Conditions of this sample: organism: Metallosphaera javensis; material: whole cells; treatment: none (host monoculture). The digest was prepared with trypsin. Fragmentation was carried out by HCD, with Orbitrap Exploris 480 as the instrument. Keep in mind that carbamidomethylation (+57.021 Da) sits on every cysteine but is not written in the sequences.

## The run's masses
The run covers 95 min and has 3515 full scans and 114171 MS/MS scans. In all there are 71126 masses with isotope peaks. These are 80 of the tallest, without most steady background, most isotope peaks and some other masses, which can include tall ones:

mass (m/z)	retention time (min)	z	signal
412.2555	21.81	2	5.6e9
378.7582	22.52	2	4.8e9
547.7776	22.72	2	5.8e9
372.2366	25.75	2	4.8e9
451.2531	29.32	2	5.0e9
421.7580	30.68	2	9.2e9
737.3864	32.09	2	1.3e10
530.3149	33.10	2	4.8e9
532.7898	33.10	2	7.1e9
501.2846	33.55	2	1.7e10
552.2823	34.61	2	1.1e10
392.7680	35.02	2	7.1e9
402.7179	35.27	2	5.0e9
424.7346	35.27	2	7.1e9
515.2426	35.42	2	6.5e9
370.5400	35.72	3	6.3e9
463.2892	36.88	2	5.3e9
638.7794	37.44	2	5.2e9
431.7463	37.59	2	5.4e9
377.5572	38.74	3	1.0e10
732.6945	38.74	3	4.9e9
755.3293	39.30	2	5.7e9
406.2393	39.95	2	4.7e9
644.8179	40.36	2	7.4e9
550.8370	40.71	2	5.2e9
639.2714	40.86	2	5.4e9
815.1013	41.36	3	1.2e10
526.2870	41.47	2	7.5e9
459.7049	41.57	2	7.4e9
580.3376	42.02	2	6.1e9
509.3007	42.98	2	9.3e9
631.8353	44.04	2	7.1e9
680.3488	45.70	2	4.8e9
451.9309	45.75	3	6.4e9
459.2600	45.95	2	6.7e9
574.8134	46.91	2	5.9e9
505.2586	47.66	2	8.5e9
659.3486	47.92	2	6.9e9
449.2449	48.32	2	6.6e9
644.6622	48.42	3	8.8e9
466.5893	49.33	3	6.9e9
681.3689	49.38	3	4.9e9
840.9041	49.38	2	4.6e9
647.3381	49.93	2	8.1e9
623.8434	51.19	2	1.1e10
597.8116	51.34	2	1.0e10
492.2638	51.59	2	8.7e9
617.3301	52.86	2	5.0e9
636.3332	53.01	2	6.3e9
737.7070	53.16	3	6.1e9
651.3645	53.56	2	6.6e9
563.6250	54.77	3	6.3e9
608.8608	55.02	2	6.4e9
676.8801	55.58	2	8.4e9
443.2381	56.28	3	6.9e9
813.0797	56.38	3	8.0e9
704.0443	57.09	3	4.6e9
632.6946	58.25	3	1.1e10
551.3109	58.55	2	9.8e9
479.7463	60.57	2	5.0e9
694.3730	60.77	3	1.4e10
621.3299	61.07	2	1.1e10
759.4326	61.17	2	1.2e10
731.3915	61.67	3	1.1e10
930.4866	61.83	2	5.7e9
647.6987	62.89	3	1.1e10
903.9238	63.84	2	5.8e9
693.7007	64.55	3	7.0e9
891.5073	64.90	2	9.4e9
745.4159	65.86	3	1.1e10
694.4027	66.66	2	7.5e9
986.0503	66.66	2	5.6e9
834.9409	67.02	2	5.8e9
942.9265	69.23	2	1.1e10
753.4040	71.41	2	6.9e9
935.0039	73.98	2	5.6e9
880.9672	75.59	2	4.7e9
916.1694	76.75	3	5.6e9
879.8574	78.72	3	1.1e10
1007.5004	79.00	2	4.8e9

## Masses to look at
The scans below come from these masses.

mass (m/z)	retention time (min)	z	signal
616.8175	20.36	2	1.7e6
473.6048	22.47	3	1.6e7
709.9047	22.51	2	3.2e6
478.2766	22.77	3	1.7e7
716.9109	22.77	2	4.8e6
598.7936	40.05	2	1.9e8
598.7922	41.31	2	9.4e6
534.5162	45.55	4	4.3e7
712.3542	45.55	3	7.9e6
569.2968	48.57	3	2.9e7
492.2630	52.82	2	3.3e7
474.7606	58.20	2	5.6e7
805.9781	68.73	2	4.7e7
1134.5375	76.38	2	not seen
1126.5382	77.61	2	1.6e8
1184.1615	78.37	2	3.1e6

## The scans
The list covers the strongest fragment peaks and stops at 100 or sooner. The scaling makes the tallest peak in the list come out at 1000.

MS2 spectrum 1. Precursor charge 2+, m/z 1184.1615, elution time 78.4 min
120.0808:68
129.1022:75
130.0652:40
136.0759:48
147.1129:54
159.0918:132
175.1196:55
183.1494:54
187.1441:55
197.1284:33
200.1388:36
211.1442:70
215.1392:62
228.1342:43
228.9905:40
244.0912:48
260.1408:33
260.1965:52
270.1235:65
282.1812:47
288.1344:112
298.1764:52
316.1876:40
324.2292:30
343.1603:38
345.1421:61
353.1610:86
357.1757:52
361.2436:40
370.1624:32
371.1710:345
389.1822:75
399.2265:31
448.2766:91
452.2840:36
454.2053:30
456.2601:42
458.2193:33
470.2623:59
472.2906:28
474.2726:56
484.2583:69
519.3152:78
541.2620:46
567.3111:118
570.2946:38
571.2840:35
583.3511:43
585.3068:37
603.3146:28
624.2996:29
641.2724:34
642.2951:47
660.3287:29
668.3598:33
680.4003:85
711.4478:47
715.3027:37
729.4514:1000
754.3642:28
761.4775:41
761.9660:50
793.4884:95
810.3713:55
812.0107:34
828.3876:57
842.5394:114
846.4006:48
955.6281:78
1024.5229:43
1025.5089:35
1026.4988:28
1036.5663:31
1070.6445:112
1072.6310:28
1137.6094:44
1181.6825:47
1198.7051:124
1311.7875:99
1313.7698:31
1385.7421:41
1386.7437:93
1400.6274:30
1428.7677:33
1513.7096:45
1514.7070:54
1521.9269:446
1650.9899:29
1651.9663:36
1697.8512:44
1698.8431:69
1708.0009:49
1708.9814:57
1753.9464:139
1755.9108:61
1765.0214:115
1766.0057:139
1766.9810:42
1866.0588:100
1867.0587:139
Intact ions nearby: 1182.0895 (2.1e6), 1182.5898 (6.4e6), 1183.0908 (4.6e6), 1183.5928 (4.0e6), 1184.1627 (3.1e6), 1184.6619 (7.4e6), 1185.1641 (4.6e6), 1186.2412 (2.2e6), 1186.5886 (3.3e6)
Assignment: WTTITGGEPLLQDILPLASTLK
Estimated probability: 99%
Marked peaks: 147.1129: y_1 | 260.1965: y_2 | 361.2436: y_3 | 448.2766: y_4 | 519.3152: y_5 | 729.4514: y_7 | 842.5394: y_8 | 955.6281: y_9 | 1070.6445: y_10 | 1198.7051: y_11 | 1311.7875: y_12 | 1521.9269: y_14 | 1708.0009: y_16 | 1765.0214: y_17 | 1866.0588: y_18 | 288.1344: b_2 | 389.1822: b_3 | 603.3146: b_5 | 660.3287: b_6 | 846.4006: b_8 | 129.1022: y_1-18 | 711.4478: y_7-18 | 1181.6825: y_11-17 | 270.1235: b_2-18 | 371.1710: b_3-18 | 484.2583: b_4-18 | 585.3068: b_5-18 | 828.3876: b_8-18 | 260.1408: a_2 | 183.1494: internal-PL-28 | 187.1441: internal-TI-28 | 197.1284: internal-TI-18 | 211.1442: internal-PL | 215.1392: internal-TI | 244.0912: internal-QD | 282.1812: internal-PLA | 298.1764: internal-TTI-18 | 316.1876: internal-TTI | 324.2292: internal-PLL | 345.1421: internal-TGGE | 357.1757: internal-LQD | 452.2840: internal-PLLQ | 470.2623: internal-LLQD | 567.3111: internal-PLLQD | 680.4003: internal-PLLQDI | 159.0918: W immonium | 1867.0587: y_18 M+1

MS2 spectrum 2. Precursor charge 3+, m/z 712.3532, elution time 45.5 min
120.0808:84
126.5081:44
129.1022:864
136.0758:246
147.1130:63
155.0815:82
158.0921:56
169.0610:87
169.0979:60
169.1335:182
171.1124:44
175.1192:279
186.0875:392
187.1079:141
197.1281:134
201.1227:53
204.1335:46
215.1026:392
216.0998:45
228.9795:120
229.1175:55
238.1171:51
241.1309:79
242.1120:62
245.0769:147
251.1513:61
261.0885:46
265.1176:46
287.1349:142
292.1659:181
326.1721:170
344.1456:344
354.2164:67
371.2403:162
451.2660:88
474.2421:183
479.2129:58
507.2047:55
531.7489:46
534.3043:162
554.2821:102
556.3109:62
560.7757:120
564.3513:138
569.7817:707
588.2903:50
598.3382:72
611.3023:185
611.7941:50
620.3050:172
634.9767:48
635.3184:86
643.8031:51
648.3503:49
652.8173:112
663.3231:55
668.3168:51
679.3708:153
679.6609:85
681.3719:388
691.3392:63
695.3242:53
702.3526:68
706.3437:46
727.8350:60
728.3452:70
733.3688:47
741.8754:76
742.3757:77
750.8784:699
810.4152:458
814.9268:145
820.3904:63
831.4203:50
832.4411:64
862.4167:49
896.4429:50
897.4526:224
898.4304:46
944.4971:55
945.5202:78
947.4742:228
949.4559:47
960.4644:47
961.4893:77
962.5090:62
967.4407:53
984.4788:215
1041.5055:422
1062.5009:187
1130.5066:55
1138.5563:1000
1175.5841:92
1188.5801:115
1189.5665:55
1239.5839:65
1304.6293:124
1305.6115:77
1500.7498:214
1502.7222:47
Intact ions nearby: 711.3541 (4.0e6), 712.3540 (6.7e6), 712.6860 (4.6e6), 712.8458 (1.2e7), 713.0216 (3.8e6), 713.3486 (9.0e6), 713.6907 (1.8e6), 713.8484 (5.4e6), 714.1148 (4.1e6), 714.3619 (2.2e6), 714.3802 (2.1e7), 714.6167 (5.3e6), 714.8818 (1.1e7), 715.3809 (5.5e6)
Assignment: VDEYKPVEIDHEFYPVR
Estimated probability: 99%
Marked peaks: 175.1192: y_1 | 371.2403: y_3 | 534.3043: y_4 | 681.3719: y_5 | 810.4152: y_6 | 947.4742: y_7 | 474.2421: y_7^2 | 1062.5009: y_8 | 531.7489: y_8^2 | 1175.5841: y_9 | 588.2903: y_9^2 | 1304.6293: y_10 | 652.8173: y_10^2 | 702.3526: y_11^2 | 1500.7498: y_12 | 750.8784: y_12^2 | 814.9268: y_13^2 | 215.1026: b_2 | 344.1456: b_3 | 507.2047: b_4 | 831.4203: b_7 | 960.4644: b_8 | 1188.5801: b_10 | 663.3231: b_11^2 | 158.0921: y_1-17 | 354.2164: y_3-17 | 741.8754: y_12-18^2 | 187.1079: a_2 | 479.2129: a_4 | 706.3437: prec-18^3 | 326.1721: internal-PVE | 554.2821: internal-PVEID | 691.3392: internal-PVEIDH | 120.0808: F immonium | 136.0758: Y immonium | 742.3757: y_12-18^2 M+1

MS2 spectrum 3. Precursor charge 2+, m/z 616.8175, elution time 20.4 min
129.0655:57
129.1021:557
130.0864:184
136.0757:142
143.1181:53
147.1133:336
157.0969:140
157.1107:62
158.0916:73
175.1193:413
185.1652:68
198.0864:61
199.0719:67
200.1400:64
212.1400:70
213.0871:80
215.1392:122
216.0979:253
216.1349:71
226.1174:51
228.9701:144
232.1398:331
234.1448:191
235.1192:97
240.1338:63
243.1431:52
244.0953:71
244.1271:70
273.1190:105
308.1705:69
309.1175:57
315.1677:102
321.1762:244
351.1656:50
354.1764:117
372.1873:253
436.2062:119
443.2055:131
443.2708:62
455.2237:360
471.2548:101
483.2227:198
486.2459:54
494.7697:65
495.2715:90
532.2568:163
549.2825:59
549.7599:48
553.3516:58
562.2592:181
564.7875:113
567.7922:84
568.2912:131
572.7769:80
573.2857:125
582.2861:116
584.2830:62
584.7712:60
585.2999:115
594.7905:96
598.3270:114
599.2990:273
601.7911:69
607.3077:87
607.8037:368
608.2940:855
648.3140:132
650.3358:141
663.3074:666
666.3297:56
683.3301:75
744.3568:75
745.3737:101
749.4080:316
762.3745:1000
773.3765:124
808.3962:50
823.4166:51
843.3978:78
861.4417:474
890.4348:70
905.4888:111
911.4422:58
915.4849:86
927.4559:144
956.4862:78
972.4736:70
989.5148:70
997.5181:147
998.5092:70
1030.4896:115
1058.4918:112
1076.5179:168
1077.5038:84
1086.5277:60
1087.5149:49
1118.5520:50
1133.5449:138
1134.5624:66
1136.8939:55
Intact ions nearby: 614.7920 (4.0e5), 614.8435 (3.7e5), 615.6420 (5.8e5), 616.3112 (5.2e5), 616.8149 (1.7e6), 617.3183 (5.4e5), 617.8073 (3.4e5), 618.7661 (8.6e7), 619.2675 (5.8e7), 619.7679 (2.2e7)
Assignment: VGSQVVTSQDGR
Estimated probability: 99%
Marked peaks: 175.1193: y_1 | 232.1398: y_2 | 562.2592: y_5 | 663.3074: y_6 | 762.3745: y_7 | 861.4417: y_8 | 989.5148: y_9 | 1076.5179: y_10 | 1133.5449: y_11 | 157.0969: b_2 | 244.1271: b_3 | 372.1873: b_4 | 471.2548: b_5 | 1058.4918: b_11 | 158.0916: y_1-17 | 744.3568: y_7-18 | 972.4736: y_9-17 | 486.2459: y_9-18^2 | 226.1174: b_3-18 | 354.1764: b_4-18 | 129.1021: a_2 | 216.1349: a_3 | 607.8037: prec-18^2 | 608.2940: prec-17^2 | 198.0864: internal-SQ-18 | 216.0979: internal-SQ | 273.1190: internal-GSQ | 315.1677: internal-SQV

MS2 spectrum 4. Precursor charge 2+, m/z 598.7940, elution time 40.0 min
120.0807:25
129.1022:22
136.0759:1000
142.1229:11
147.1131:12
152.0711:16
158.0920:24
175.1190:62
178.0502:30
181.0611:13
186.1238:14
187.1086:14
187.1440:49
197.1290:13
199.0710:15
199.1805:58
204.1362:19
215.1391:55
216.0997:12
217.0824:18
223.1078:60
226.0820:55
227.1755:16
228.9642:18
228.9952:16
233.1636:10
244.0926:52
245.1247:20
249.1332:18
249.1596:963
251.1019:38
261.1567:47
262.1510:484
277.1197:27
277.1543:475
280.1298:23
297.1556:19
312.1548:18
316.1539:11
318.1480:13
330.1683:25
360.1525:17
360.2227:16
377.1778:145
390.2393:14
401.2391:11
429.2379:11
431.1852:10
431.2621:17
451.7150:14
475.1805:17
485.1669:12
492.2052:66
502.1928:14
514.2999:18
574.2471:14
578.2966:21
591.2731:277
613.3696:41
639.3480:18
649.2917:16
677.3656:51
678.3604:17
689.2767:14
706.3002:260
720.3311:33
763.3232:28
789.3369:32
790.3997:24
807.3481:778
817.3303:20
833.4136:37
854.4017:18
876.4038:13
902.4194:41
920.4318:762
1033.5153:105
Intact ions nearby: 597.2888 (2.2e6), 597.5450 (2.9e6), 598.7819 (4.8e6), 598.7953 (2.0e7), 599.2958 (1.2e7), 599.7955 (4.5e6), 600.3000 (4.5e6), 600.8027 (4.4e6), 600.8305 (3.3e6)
Assignment: YLITDVDDSR
Estimated probability: 99%
Marked peaks: 175.1190: y_1 | 262.1510: y_2 | 377.1778: y_3 | 492.2052: y_4 | 591.2731: y_5 | 706.3002: y_6 | 807.3481: y_7 | 920.4318: y_8 | 1033.5153: y_9 | 277.1543: b_2 | 390.2393: b_3 | 158.0920: y_1-17 | 245.1247: y_2-17 | 360.1525: y_3-17 | 475.1805: y_4-17 | 574.2471: y_5-17 | 689.2767: y_6-17 | 789.3369: y_7-18 | 902.4194: y_8-18 | 451.7150: y_8-18^2 | 249.1596: a_2 | 187.1440: internal-IT-28 | 197.1290: internal-IT-18 | 199.0710: internal-TD-18 | 199.1805: internal-LI-28 | 215.1391: internal-IT | 217.0824: internal-TD | 227.1755: internal-LI | 312.1548: internal-ITD-18 | 330.1683: internal-ITD | 429.2379: internal-ITDV | 136.0759: Y immonium

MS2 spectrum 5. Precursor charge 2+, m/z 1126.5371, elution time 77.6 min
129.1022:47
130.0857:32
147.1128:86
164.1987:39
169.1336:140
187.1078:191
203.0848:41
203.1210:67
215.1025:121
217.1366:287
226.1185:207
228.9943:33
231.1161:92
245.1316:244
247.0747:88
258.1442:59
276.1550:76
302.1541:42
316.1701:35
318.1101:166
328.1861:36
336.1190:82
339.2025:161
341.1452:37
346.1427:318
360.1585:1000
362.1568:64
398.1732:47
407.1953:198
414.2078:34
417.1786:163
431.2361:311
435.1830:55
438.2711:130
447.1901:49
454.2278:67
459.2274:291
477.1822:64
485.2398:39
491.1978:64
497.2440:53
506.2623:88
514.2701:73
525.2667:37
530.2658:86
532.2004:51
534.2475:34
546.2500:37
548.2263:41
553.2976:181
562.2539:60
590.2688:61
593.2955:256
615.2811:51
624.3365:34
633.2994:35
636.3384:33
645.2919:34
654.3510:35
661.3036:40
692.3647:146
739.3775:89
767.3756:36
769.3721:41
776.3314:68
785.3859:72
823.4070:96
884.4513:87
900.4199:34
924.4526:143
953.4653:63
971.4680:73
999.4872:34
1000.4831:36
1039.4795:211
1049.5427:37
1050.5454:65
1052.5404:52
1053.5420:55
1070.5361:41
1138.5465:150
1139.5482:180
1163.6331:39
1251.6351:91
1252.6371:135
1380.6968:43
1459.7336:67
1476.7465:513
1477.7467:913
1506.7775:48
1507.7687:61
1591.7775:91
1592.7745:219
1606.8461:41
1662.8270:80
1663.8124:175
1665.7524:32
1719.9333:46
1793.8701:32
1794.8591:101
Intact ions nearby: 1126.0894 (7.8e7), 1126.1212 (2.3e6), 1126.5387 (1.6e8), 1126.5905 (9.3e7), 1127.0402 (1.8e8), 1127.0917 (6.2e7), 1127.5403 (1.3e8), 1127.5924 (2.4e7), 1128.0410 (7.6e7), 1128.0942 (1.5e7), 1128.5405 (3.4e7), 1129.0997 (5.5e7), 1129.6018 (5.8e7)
Assignment: LMDVMADPQLVDTMVSVMEK
Estimated probability: 99%
Marked peaks: 147.1128: y_1 | 276.1550: y_2 | 407.1953: y_3 | 506.2623: y_4 | 593.2955: y_5 | 692.3647: y_6 | 823.4070: y_7 | 924.4526: y_8 | 1039.4795: y_9 | 1138.5465: y_10 | 1251.6351: y_11 | 1476.7465: y_13 | 1591.7775: y_14 | 245.1316: b_2 | 360.1585: b_3 | 459.2274: b_4 | 590.2688: b_5 | 661.3036: b_6 | 776.3314: b_7 | 129.1022: y_1-18 | 130.0857: y_1-17 | 258.1442: y_2-18 | 217.1366: a_2 | 302.1541: internal-VMA | 318.1101: internal-MAD | 328.1861: internal-LVD | 339.2025: internal-PQL | 341.1452: internal-DPQ | 346.1427: internal-MDV | 417.1786: internal-DVMA | 438.2711: internal-PQLV | 447.1901: internal-VDTM | 454.2278: internal-DPQL | 477.1822: internal-MDVM | 553.2976: internal-PQLVD | 1139.5482: y_10 M+1 | 1252.6371: y_11 M+1 | 1477.7467: y_13 M+1

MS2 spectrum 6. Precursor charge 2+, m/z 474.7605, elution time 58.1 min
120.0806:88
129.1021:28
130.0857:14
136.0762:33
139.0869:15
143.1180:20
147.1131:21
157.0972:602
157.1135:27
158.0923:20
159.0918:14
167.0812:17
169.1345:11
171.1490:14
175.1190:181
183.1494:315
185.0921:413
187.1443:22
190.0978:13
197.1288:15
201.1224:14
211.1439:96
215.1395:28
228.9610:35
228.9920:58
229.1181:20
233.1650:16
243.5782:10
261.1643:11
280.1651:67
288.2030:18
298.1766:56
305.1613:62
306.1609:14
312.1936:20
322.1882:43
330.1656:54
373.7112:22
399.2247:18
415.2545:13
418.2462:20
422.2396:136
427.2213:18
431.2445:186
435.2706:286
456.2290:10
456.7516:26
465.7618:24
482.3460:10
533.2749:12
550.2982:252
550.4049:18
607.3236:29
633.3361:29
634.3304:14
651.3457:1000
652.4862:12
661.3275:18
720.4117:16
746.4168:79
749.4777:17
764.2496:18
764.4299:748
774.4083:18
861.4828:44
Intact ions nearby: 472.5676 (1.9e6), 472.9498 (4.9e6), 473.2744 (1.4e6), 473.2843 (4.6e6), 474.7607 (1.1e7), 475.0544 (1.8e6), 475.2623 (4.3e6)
Assignment: SPLTDLFR
Estimated probability: 99%
Marked peaks: 175.1190: y_1 | 322.1882: y_2 | 435.2706: y_3 | 550.2982: y_4 | 651.3457: y_5 | 764.4299: y_6 | 861.4828: y_7 | 431.2445: y_7^2 | 185.0921: b_2 | 298.1766: b_3 | 399.2247: b_4 | 774.4083: b_7 | 158.0923: y_1-17 | 305.1613: y_2-17 | 418.2462: y_3-17 | 533.2749: y_4-17 | 633.3361: y_5-18 | 746.4168: y_6-18 | 373.7112: y_6-18^2 | 422.2396: y_7-18^2 | 167.0812: b_2-18 | 280.1651: b_3-18 | 157.0972: a_2 | 183.1494: internal-PL-28 | 187.1443: internal-LT-28 | 197.1288: internal-LT-18 | 201.1224: internal-DL-28 | 211.1439: internal-PL | 215.1395: internal-LT | 229.1181: internal-DL | 312.1936: internal-PLT | 330.1656: internal-LTD | 427.2213: internal-PLTD | 120.0806: F immonium

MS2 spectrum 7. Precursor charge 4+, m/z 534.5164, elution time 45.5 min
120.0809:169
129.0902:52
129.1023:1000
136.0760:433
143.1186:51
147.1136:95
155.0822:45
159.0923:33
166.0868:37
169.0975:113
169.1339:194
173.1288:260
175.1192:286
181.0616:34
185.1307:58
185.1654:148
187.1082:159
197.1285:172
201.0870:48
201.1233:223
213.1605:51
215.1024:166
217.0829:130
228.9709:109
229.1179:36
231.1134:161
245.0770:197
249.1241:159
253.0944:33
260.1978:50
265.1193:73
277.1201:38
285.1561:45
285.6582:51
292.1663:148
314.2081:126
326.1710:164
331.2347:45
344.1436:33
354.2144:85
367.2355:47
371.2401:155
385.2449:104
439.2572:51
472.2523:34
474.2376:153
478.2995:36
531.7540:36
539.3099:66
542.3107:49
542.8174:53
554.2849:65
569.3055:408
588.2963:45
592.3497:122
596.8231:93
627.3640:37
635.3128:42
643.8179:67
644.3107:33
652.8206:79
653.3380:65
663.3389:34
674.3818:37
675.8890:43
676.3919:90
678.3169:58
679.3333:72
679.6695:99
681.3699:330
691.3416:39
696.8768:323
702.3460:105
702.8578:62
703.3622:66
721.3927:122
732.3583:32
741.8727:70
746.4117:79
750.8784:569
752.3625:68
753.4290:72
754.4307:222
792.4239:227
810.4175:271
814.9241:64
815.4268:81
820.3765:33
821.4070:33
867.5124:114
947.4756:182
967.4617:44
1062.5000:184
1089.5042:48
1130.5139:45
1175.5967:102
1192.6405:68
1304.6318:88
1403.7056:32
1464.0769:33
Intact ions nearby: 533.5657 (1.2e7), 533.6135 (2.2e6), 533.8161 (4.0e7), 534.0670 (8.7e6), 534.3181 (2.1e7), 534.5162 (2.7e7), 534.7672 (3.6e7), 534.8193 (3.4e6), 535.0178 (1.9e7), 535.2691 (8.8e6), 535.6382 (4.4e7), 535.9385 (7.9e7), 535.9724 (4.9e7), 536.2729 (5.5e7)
The same neutral mass as scan 2, at another charge and at about the same time. Shared peaks include that scan's y_8^2, y_9, y_9^2, y_10, y_10^2, y_11^2, y_12^2 and y_13^2.
Assignment: VDEYKPVEIDHEFYPVR
Estimated probability: 99%
Marked peaks: 175.1192: y_1 | 371.2401: y_3 | 681.3699: y_5 | 810.4175: y_6 | 947.4756: y_7 | 474.2376: y_7^2 | 1062.5000: y_8 | 531.7540: y_8^2 | 1175.5967: y_9 | 588.2963: y_9^2 | 1304.6318: y_10 | 652.8206: y_10^2 | 1403.7056: y_11 | 702.3460: y_11^2 | 750.8784: y_12^2 | 814.9241: y_13^2 | 679.3333: y_16^3 | 215.1024: b_2 | 344.1436: b_3 | 635.3128: b_5 | 732.3583: b_6 | 354.2144: y_3-17 | 643.8179: y_10-18^2 | 644.3107: y_10-17^2 | 741.8727: y_12-18^2 | 187.1082: a_2 | 326.1710: internal-PVE | 439.2572: internal-PVEI | 554.2849: internal-PVEID | 691.3416: internal-PVEIDH | 120.0809: F immonium | 136.0760: Y immonium | 679.6695: y_16^3 M+1 | 815.4268: y_13^2 M+1

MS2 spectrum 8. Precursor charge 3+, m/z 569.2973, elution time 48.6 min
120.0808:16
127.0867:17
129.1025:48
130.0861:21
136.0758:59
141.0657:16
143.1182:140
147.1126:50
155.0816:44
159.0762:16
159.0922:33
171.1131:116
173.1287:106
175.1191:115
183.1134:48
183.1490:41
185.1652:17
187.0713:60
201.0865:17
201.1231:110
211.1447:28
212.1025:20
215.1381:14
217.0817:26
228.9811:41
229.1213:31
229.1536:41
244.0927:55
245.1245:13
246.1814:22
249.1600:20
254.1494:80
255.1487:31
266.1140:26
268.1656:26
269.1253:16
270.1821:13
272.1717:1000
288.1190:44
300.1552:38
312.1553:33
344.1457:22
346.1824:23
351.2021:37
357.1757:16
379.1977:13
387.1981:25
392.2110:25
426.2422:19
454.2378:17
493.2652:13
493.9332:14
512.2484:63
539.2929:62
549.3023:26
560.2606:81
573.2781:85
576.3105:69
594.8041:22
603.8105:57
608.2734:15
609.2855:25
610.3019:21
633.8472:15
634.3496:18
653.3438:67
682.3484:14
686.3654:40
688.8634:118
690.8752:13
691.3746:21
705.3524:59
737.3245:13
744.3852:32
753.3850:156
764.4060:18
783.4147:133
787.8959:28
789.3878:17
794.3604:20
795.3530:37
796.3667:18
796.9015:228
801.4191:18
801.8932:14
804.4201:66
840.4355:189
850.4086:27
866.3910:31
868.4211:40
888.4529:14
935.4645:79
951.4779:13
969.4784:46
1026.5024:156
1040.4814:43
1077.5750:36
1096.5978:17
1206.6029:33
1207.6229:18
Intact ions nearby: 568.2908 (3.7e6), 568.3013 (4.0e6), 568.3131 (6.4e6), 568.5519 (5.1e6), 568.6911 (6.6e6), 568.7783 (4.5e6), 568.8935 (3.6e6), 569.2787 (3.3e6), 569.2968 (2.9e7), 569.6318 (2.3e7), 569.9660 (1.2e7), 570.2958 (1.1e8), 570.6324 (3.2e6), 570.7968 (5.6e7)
Assignment: LSEAVEK[Methyl]MVESNLSR
Estimated probability: 90%
Marked peaks: 175.1191: y_1 | 576.3105: y_5 | 705.3524: y_6 | 804.4201: y_7 | 935.4645: y_8 | 1077.5750: y_9 | 539.2929: y_9^2 | 603.8105: y_10^2 | 653.3438: y_11^2 | 688.8634: y_12^2 | 753.3850: y_13^2 | 796.9015: y_14^2 | 201.1231: b_2 | 245.1245: y_2-17 | 594.8041: y_10-18^2 | 744.3852: y_13-18^2 | 787.8959: y_14-18^2 | 183.1134: b_2-18 | 312.1553: b_3-18 | 173.1287: a_2 | 288.1190: internal-SEA | 300.1552: internal-EAV

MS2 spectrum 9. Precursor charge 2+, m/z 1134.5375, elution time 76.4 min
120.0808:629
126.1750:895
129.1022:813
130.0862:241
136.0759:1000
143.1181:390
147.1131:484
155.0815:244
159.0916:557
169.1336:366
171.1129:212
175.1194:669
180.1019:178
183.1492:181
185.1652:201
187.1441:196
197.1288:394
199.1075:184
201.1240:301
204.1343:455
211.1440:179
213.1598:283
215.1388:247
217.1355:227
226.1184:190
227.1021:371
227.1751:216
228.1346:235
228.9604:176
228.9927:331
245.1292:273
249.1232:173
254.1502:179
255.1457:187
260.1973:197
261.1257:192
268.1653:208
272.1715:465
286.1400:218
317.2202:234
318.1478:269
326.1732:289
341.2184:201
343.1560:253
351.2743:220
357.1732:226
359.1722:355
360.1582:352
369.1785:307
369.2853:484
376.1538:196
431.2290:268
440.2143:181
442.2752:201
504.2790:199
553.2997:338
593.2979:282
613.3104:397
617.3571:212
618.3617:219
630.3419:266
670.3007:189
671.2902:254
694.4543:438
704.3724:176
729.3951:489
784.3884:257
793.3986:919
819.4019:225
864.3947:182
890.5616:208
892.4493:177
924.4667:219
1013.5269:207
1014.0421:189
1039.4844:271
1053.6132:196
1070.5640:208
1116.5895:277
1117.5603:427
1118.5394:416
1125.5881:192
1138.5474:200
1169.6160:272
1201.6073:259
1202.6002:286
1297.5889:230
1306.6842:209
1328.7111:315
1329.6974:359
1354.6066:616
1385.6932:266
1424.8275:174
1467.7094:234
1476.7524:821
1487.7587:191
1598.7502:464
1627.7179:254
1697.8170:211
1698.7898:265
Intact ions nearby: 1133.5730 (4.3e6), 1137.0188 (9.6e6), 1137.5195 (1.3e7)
Compared with scan 5, this peptide measures about 16.00 Da heavier. Recurring here: that scan's b_2, b_3, y_1, y_5, y_8, y_9, y_10 and y_13.
Assignment: LMDVM[Oxidation]ADPQLVDTMVSVMEK
Estimated probability: 75%
Not ruled out: LM[Oxidation]DVMADPQLVDTMVSVMEK (confidence 15%)
Marked peaks, assuming the first: 147.1131: y_1 | 593.2979: y_5 | 924.4667: y_8 | 1039.4844: y_9 | 1138.5474: y_10 | 1476.7524: y_13 | 245.1292: b_2 | 360.1582: b_3 | 129.1022: y_1-18 | 130.0862: y_1-17 | 217.1355: a_2

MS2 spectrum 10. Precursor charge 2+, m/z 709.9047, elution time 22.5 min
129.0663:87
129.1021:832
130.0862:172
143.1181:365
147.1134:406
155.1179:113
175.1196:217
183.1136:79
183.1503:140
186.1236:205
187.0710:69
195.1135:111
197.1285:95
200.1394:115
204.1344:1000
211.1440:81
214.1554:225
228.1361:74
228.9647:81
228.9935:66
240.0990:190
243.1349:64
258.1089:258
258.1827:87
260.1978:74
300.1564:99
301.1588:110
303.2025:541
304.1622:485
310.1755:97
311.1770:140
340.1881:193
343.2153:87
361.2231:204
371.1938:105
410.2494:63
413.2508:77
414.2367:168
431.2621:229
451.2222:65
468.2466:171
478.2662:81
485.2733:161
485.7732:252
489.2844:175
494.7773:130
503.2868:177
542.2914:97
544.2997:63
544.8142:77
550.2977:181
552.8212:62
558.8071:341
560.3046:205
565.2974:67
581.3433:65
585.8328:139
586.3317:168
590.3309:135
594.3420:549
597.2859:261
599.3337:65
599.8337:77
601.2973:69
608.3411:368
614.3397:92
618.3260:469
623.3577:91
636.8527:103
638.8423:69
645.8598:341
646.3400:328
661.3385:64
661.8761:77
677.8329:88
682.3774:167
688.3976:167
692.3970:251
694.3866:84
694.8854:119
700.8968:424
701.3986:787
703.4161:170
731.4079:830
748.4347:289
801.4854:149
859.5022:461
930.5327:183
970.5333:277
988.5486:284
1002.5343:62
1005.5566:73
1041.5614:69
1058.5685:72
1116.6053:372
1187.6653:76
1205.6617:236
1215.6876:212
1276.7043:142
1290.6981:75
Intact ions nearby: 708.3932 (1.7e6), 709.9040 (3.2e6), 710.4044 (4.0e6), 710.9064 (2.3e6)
Assignment: K[Methyl]AFQELKEQVGK
Estimated probability: 90%
Marked peaks: 147.1134: y_1 | 204.1344: y_2 | 303.2025: y_3 | 431.2621: y_4 | 560.3046: y_5 | 688.3976: y_6 | 801.4854: y_7 | 930.5327: y_8 | 1205.6617: y_10 | 1276.7043: y_11 | 638.8423: y_11^2 | 214.1554: b_2 | 361.2231: b_3 | 489.2844: b_4 | 618.3260: b_5 | 731.4079: b_6 | 859.5022: b_7 | 988.5486: b_8 | 494.7773: b_8^2 | 1116.6053: b_9 | 558.8071: b_9^2 | 1215.6876: b_10 | 608.3411: b_10^2 | 636.8527: b_11^2 | 129.1021: y_1-18 | 130.0862: y_1-17 | 186.1236: y_2-18 | 413.2508: y_4-18 | 414.2367: y_4-17 | 542.2914: y_5-18 | 1041.5614: y_9-17 | 197.1285: b_2-17 | 343.2153: b_3-18 | 601.2973: b_5-17 | 970.5333: b_8-18 | 485.7732: b_8-18^2 | 550.2977: b_9-17^2 | 599.3337: b_10-18^2 | 599.8337: b_10-17^2 | 590.3309: a_5 | 703.4161: a_6 | 700.8968: prec-18^2 | 701.3986: prec-17^2 | 200.1394: internal-QV-28 | 228.1361: internal-QV | 240.0990: internal-QE-18 | 243.1349: internal-EL | 258.1089: internal-QE | 371.1938: internal-QEL | 485.2733: internal-KEQV

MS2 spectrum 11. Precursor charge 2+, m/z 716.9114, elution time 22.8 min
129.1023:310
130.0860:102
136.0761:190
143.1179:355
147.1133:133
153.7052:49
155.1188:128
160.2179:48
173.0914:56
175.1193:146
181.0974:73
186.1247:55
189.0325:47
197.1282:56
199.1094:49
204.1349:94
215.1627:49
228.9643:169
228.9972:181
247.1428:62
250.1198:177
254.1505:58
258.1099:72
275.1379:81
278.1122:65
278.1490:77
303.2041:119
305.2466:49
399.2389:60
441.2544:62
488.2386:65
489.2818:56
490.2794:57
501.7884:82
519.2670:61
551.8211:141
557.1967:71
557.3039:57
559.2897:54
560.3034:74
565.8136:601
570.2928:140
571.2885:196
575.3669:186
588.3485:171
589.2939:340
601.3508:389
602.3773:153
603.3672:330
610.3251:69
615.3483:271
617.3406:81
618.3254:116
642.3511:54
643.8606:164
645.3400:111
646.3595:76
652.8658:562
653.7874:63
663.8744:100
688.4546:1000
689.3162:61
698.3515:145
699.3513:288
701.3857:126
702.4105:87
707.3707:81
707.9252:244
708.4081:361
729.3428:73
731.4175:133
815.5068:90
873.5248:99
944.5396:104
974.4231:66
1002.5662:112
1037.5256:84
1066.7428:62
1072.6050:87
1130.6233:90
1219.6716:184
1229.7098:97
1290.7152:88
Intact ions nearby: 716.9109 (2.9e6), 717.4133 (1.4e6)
Relative to scan 10, the neutral mass is about 14.01 Da heavier. Recurring here: scan 10's b_4, b_5, b_6, y_1, y_2, y_3 and y_5. Moved by the same mass, divided by the ion's charge: that scan's b_7 to 873.5248, b_8 to 1002.5662, b_8^2 to 501.7884, b_9 to 1130.6233, b_9^2 to 565.8136.
Assignment: K[Methyl]AFQELK[Methyl]EQVGK
Estimated probability: 90%
Marked peaks: 147.1133: y_1 | 204.1349: y_2 | 303.2041: y_3 | 560.3034: y_5 | 702.4105: y_6 | 815.5068: y_7 | 944.5396: y_8 | 1072.6050: y_9 | 1219.6716: y_10 | 1290.7152: y_11 | 489.2818: b_4 | 618.3254: b_5 | 731.4175: b_6 | 873.5248: b_7 | 1002.5662: b_8 | 501.7884: b_8^2 | 1130.6233: b_9 | 565.8136: b_9^2 | 1229.7098: b_10 | 615.3483: b_10^2 | 643.8606: b_11^2 | 129.1023: y_1-18 | 130.0860: y_1-17 | 186.1247: y_2-18 | 197.1282: b_2-17 | 557.3039: b_9-17^2 | 708.4081: prec-17^2

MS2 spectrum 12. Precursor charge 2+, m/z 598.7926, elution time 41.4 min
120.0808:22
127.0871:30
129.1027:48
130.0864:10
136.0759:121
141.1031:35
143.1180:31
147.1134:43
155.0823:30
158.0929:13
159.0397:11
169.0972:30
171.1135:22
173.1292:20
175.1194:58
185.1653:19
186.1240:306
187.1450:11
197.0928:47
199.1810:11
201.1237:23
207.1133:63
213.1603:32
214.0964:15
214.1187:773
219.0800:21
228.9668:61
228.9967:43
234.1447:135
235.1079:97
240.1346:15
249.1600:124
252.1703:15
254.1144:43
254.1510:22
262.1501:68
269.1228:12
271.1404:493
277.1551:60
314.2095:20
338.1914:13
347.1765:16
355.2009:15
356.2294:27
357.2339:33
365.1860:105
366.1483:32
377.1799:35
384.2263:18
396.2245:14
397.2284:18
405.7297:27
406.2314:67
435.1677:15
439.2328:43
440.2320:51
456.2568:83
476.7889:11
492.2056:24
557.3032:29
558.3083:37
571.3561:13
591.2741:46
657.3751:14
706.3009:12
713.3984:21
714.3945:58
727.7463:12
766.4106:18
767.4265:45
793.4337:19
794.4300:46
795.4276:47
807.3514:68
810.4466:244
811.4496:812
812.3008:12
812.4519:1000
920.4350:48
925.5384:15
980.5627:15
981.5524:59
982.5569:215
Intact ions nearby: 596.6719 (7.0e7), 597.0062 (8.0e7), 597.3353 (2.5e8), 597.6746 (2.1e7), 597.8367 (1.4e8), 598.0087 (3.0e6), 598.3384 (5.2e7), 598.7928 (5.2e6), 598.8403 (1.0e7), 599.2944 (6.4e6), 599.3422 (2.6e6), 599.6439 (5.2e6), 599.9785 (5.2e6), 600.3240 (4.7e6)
Same precursor as scan 4. Shared peaks include scan 4's y_1, y_2, y_3, y_4, y_5, y_6, y_7 and y_8.
Assignment: YLITDVDDSR
Estimated probability: 90%
Marked peaks: 175.1194: y_1 | 262.1501: y_2 | 377.1799: y_3 | 492.2056: y_4 | 591.2741: y_5 | 706.3009: y_6 | 807.3514: y_7 | 920.4350: y_8 | 277.1551: b_2 | 158.0929: y_1-17 | 249.1600: a_2 | 136.0759: Y immonium

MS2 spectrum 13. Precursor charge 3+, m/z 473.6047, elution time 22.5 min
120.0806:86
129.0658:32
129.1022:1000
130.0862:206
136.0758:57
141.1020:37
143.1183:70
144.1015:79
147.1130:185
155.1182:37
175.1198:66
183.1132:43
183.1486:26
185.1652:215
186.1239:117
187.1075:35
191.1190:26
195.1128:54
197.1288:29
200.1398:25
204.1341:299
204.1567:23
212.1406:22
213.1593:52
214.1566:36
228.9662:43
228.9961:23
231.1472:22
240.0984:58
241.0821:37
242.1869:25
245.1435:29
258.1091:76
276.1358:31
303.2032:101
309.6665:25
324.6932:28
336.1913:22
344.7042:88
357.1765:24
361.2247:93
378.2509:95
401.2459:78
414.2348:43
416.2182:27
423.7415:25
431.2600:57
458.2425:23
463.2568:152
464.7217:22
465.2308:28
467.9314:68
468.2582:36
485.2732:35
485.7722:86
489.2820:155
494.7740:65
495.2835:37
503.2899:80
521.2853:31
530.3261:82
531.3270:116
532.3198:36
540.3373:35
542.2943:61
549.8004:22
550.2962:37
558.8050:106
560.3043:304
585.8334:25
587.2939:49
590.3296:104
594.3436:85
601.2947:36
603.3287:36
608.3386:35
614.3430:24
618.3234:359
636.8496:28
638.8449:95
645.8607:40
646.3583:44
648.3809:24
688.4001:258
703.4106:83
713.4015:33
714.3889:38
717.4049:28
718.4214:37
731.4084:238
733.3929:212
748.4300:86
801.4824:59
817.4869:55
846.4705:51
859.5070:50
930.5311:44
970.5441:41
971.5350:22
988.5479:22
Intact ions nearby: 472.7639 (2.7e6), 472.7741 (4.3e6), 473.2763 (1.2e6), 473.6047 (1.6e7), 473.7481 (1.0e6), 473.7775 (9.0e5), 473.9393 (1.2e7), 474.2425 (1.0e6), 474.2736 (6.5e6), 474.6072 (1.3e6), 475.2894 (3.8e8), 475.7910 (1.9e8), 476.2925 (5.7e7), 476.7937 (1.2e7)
The same neutral mass as scan 10, at another charge and at about the same time. The peaks in common include that scan's y_2, y_3, y_4, y_5, y_6, y_7, y_8 and y_11^2.
Assignment: K[Methyl]AFQELKEQVGK
Estimated probability: 90%
Marked peaks: 147.1130: y_1 | 204.1341: y_2 | 303.2032: y_3 | 431.2600: y_4 | 560.3043: y_5 | 688.4001: y_6 | 344.7042: y_6^2 | 801.4824: y_7 | 401.2459: y_7^2 | 930.5311: y_8 | 603.3287: y_10^2 | 638.8449: y_11^2 | 214.1566: b_2 | 361.2247: b_3 | 489.2820: b_4 | 245.1435: b_4^2 | 618.3234: b_5 | 309.6665: b_5^2 | 731.4084: b_6 | 859.5070: b_7 | 988.5479: b_8 | 494.7740: b_8^2 | 558.8050: b_9^2 | 608.3386: b_10^2 | 636.8496: b_11^2 | 129.1022: y_1-18 | 130.0862: y_1-17 | 186.1239: y_2-18 | 187.1075: y_2-17 | 414.2348: y_4-17 | 542.2943: y_5-18 | 336.1913: y_6-17^2 | 521.2853: y_9-17^2 | 197.1288: b_2-17 | 601.2947: b_5-17 | 713.4015: b_6-18 | 714.3889: b_6-17 | 970.5441: b_8-18 | 485.7722: b_8-18^2 | 549.8004: b_9-18^2 | 550.2962: b_9-17^2 | 590.3296: a_5 | 703.4106: a_6 | 467.9314: prec-17^3 | 240.0984: internal-QE-18 | 242.1869: internal-LK | 258.1091: internal-QE | 276.1358: internal-FQ | 357.1765: internal-EQV | 485.2732: internal-KEQV | 120.0806: F immonium

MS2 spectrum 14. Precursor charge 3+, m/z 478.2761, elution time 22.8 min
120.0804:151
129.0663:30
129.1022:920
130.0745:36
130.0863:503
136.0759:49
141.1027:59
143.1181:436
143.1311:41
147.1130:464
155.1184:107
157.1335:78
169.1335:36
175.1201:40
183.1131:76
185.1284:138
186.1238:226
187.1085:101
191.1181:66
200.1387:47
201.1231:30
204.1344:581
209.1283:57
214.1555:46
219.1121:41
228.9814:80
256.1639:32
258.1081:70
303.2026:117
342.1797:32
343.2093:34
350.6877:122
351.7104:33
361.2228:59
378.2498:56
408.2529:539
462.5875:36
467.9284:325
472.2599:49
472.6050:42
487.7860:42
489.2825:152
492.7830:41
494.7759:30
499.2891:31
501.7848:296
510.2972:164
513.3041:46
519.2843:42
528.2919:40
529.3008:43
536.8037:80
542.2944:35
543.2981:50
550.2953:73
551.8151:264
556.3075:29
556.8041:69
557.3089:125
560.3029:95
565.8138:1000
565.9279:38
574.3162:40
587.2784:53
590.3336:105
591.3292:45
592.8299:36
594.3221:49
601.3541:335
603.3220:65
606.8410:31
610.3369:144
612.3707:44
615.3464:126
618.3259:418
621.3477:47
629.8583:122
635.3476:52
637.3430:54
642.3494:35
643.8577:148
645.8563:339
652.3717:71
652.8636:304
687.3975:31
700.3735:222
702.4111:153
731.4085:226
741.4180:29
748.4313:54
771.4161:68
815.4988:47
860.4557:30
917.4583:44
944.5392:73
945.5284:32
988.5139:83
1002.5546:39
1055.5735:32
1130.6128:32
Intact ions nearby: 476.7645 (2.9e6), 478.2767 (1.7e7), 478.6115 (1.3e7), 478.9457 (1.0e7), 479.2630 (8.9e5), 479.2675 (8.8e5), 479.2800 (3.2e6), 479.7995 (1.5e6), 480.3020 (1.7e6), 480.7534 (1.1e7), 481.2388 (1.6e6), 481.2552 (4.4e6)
Same neutral mass as scan 11, in a different charge state and at about the same time. Shared peaks include scan 11's b_11^2, y_1, y_2, y_3, y_5, y_6, y_7 and y_8.
Assignment: K[Methyl]AFQELK[Methyl]EQVGK
Estimated probability: 85%
Not ruled out: K[Methyl]AFQELKE[Methyl]QVGK (confidence 5%)
Marked peaks, assuming the first: 147.1130: y_1 | 204.1344: y_2 | 303.2026: y_3 | 560.3029: y_5 | 702.4111: y_6 | 351.7104: y_6^2 | 815.4988: y_7 | 408.2529: y_7^2 | 944.5392: y_8 | 536.8037: y_9^2 | 610.3369: y_10^2 | 645.8563: y_11^2 | 214.1555: b_2 | 361.2228: b_3 | 489.2825: b_4 | 618.3259: b_5 | 731.4085: b_6 | 1002.5546: b_8 | 501.7848: b_8^2 | 1130.6128: b_9 | 565.8138: b_9^2 | 615.3464: b_10^2 | 643.8577: b_11^2 | 129.1022: y_1-18 | 130.0863: y_1-17 | 186.1238: y_2-18 | 187.1085: y_2-17 | 542.2944: y_5-18 | 1055.5735: y_9-17 | 528.2919: y_9-17^2 | 637.3430: y_11-17^2 | 343.2093: b_3-18 | 472.2599: b_4-17 | 492.7830: b_8-18^2 | 556.8041: b_9-18^2 | 606.8410: b_10-17^2 | 635.3476: b_11-17^2 | 590.3336: a_5 | 472.6050: prec-17^3 | 191.1181: internal-AF-28 | 219.1121: internal-AF | 258.1081: internal-QE | 499.2891: internal-K[Methyl]EQV | 513.3041: internal-QELK[Methyl] | 120.0804: F immonium

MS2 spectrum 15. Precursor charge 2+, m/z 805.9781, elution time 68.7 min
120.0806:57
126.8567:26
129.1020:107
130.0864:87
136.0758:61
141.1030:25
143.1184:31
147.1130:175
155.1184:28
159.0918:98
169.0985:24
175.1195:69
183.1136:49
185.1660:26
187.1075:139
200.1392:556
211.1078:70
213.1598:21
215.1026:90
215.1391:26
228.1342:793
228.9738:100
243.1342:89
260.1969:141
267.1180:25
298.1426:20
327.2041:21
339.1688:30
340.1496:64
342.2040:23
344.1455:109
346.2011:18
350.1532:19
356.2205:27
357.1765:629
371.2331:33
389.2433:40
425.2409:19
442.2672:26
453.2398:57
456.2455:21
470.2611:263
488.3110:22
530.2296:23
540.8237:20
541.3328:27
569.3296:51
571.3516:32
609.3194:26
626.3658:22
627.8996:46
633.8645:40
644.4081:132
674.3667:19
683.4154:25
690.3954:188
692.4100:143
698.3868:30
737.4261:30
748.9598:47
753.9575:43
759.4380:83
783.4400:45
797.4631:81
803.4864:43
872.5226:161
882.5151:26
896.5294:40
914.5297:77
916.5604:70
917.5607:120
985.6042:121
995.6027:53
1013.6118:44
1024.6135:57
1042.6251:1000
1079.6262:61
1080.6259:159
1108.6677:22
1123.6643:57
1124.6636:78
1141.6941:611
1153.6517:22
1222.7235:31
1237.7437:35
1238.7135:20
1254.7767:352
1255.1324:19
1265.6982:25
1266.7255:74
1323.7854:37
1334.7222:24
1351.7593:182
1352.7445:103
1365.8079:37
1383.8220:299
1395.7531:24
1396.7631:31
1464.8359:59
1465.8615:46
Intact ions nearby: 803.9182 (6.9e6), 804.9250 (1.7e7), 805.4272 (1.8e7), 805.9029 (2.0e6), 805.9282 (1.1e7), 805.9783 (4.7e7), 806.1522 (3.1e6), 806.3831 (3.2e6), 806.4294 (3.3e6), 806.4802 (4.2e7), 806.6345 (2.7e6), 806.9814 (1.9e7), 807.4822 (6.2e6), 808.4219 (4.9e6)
Assignment: no reliable match

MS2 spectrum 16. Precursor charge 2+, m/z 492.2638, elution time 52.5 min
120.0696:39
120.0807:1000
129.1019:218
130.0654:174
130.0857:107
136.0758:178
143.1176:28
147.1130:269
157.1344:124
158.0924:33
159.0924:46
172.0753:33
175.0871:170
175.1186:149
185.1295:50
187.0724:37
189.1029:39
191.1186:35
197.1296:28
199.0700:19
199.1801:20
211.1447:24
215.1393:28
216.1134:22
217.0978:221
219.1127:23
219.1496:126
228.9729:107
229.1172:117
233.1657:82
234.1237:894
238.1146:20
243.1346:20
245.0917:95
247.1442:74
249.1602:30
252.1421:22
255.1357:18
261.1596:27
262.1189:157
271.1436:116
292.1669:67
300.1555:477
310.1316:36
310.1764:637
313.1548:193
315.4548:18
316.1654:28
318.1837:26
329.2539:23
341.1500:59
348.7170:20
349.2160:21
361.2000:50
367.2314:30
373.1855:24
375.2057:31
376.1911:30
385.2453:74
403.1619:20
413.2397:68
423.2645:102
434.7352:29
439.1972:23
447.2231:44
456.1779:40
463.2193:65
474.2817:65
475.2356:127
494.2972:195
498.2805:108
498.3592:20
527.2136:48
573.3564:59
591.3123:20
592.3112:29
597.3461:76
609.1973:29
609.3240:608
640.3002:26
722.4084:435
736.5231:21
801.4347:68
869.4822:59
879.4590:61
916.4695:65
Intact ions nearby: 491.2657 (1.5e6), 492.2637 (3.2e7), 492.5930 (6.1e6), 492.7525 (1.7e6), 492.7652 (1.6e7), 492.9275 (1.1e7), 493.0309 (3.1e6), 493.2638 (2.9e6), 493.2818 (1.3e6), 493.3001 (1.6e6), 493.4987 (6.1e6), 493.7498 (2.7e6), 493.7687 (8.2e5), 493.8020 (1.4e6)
Assignment: NFIDAIYK
Estimated probability: 99%
Marked peaks: 147.1130: y_1 | 310.1764: y_2 | 423.2645: y_3 | 494.2972: y_4 | 609.3240: y_5 | 722.4084: y_6 | 869.4822: y_7 | 262.1189: b_2 | 375.2057: b_3 | 129.1019: y_1-18 | 130.0857: y_1-17 | 292.1669: y_2-18 | 591.3123: y_5-18 | 245.0917: b_2-17 | 234.1237: a_2 | 157.1344: internal-AI-28 | 185.1295: internal-AI | 187.0724: internal-DA | 229.1172: internal-ID | 233.1657: internal-FI-28 | 261.1596: internal-FI | 300.1555: internal-IDA | 413.2397: internal-IDAI | 447.2231: internal-FIDA | 463.2193: internal-DAIY | 120.0807: F immonium | 136.0758: Y immonium

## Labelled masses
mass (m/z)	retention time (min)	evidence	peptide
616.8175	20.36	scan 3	VGSQVVTSQDGR
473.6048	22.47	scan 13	K[Methyl]AFQELKEQVGK
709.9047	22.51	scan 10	K[Methyl]AFQELKEQVGK
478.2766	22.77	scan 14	K[Methyl]AFQELK[Methyl]EQVGK (site uncertain)
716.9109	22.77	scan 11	K[Methyl]AFQELK[Methyl]EQVGK
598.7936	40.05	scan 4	YLITDVDDSR
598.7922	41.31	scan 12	YLITDVDDSR
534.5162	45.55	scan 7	VDEYKPVEIDHEFYPVR
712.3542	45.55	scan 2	VDEYKPVEIDHEFYPVR
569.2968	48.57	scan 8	LSEAVEK[Methyl]MVESNLSR
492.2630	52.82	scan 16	NFIDAIYK
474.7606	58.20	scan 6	SPLTDLFR
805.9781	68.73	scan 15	unknown
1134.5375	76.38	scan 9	LMDVM[Oxidation]ADPQLVDTMVSVMEK (site uncertain)
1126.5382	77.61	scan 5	LMDVMADPQLVDTMVSVMEK
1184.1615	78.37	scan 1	WTTITGGEPLLQDILPLASTLK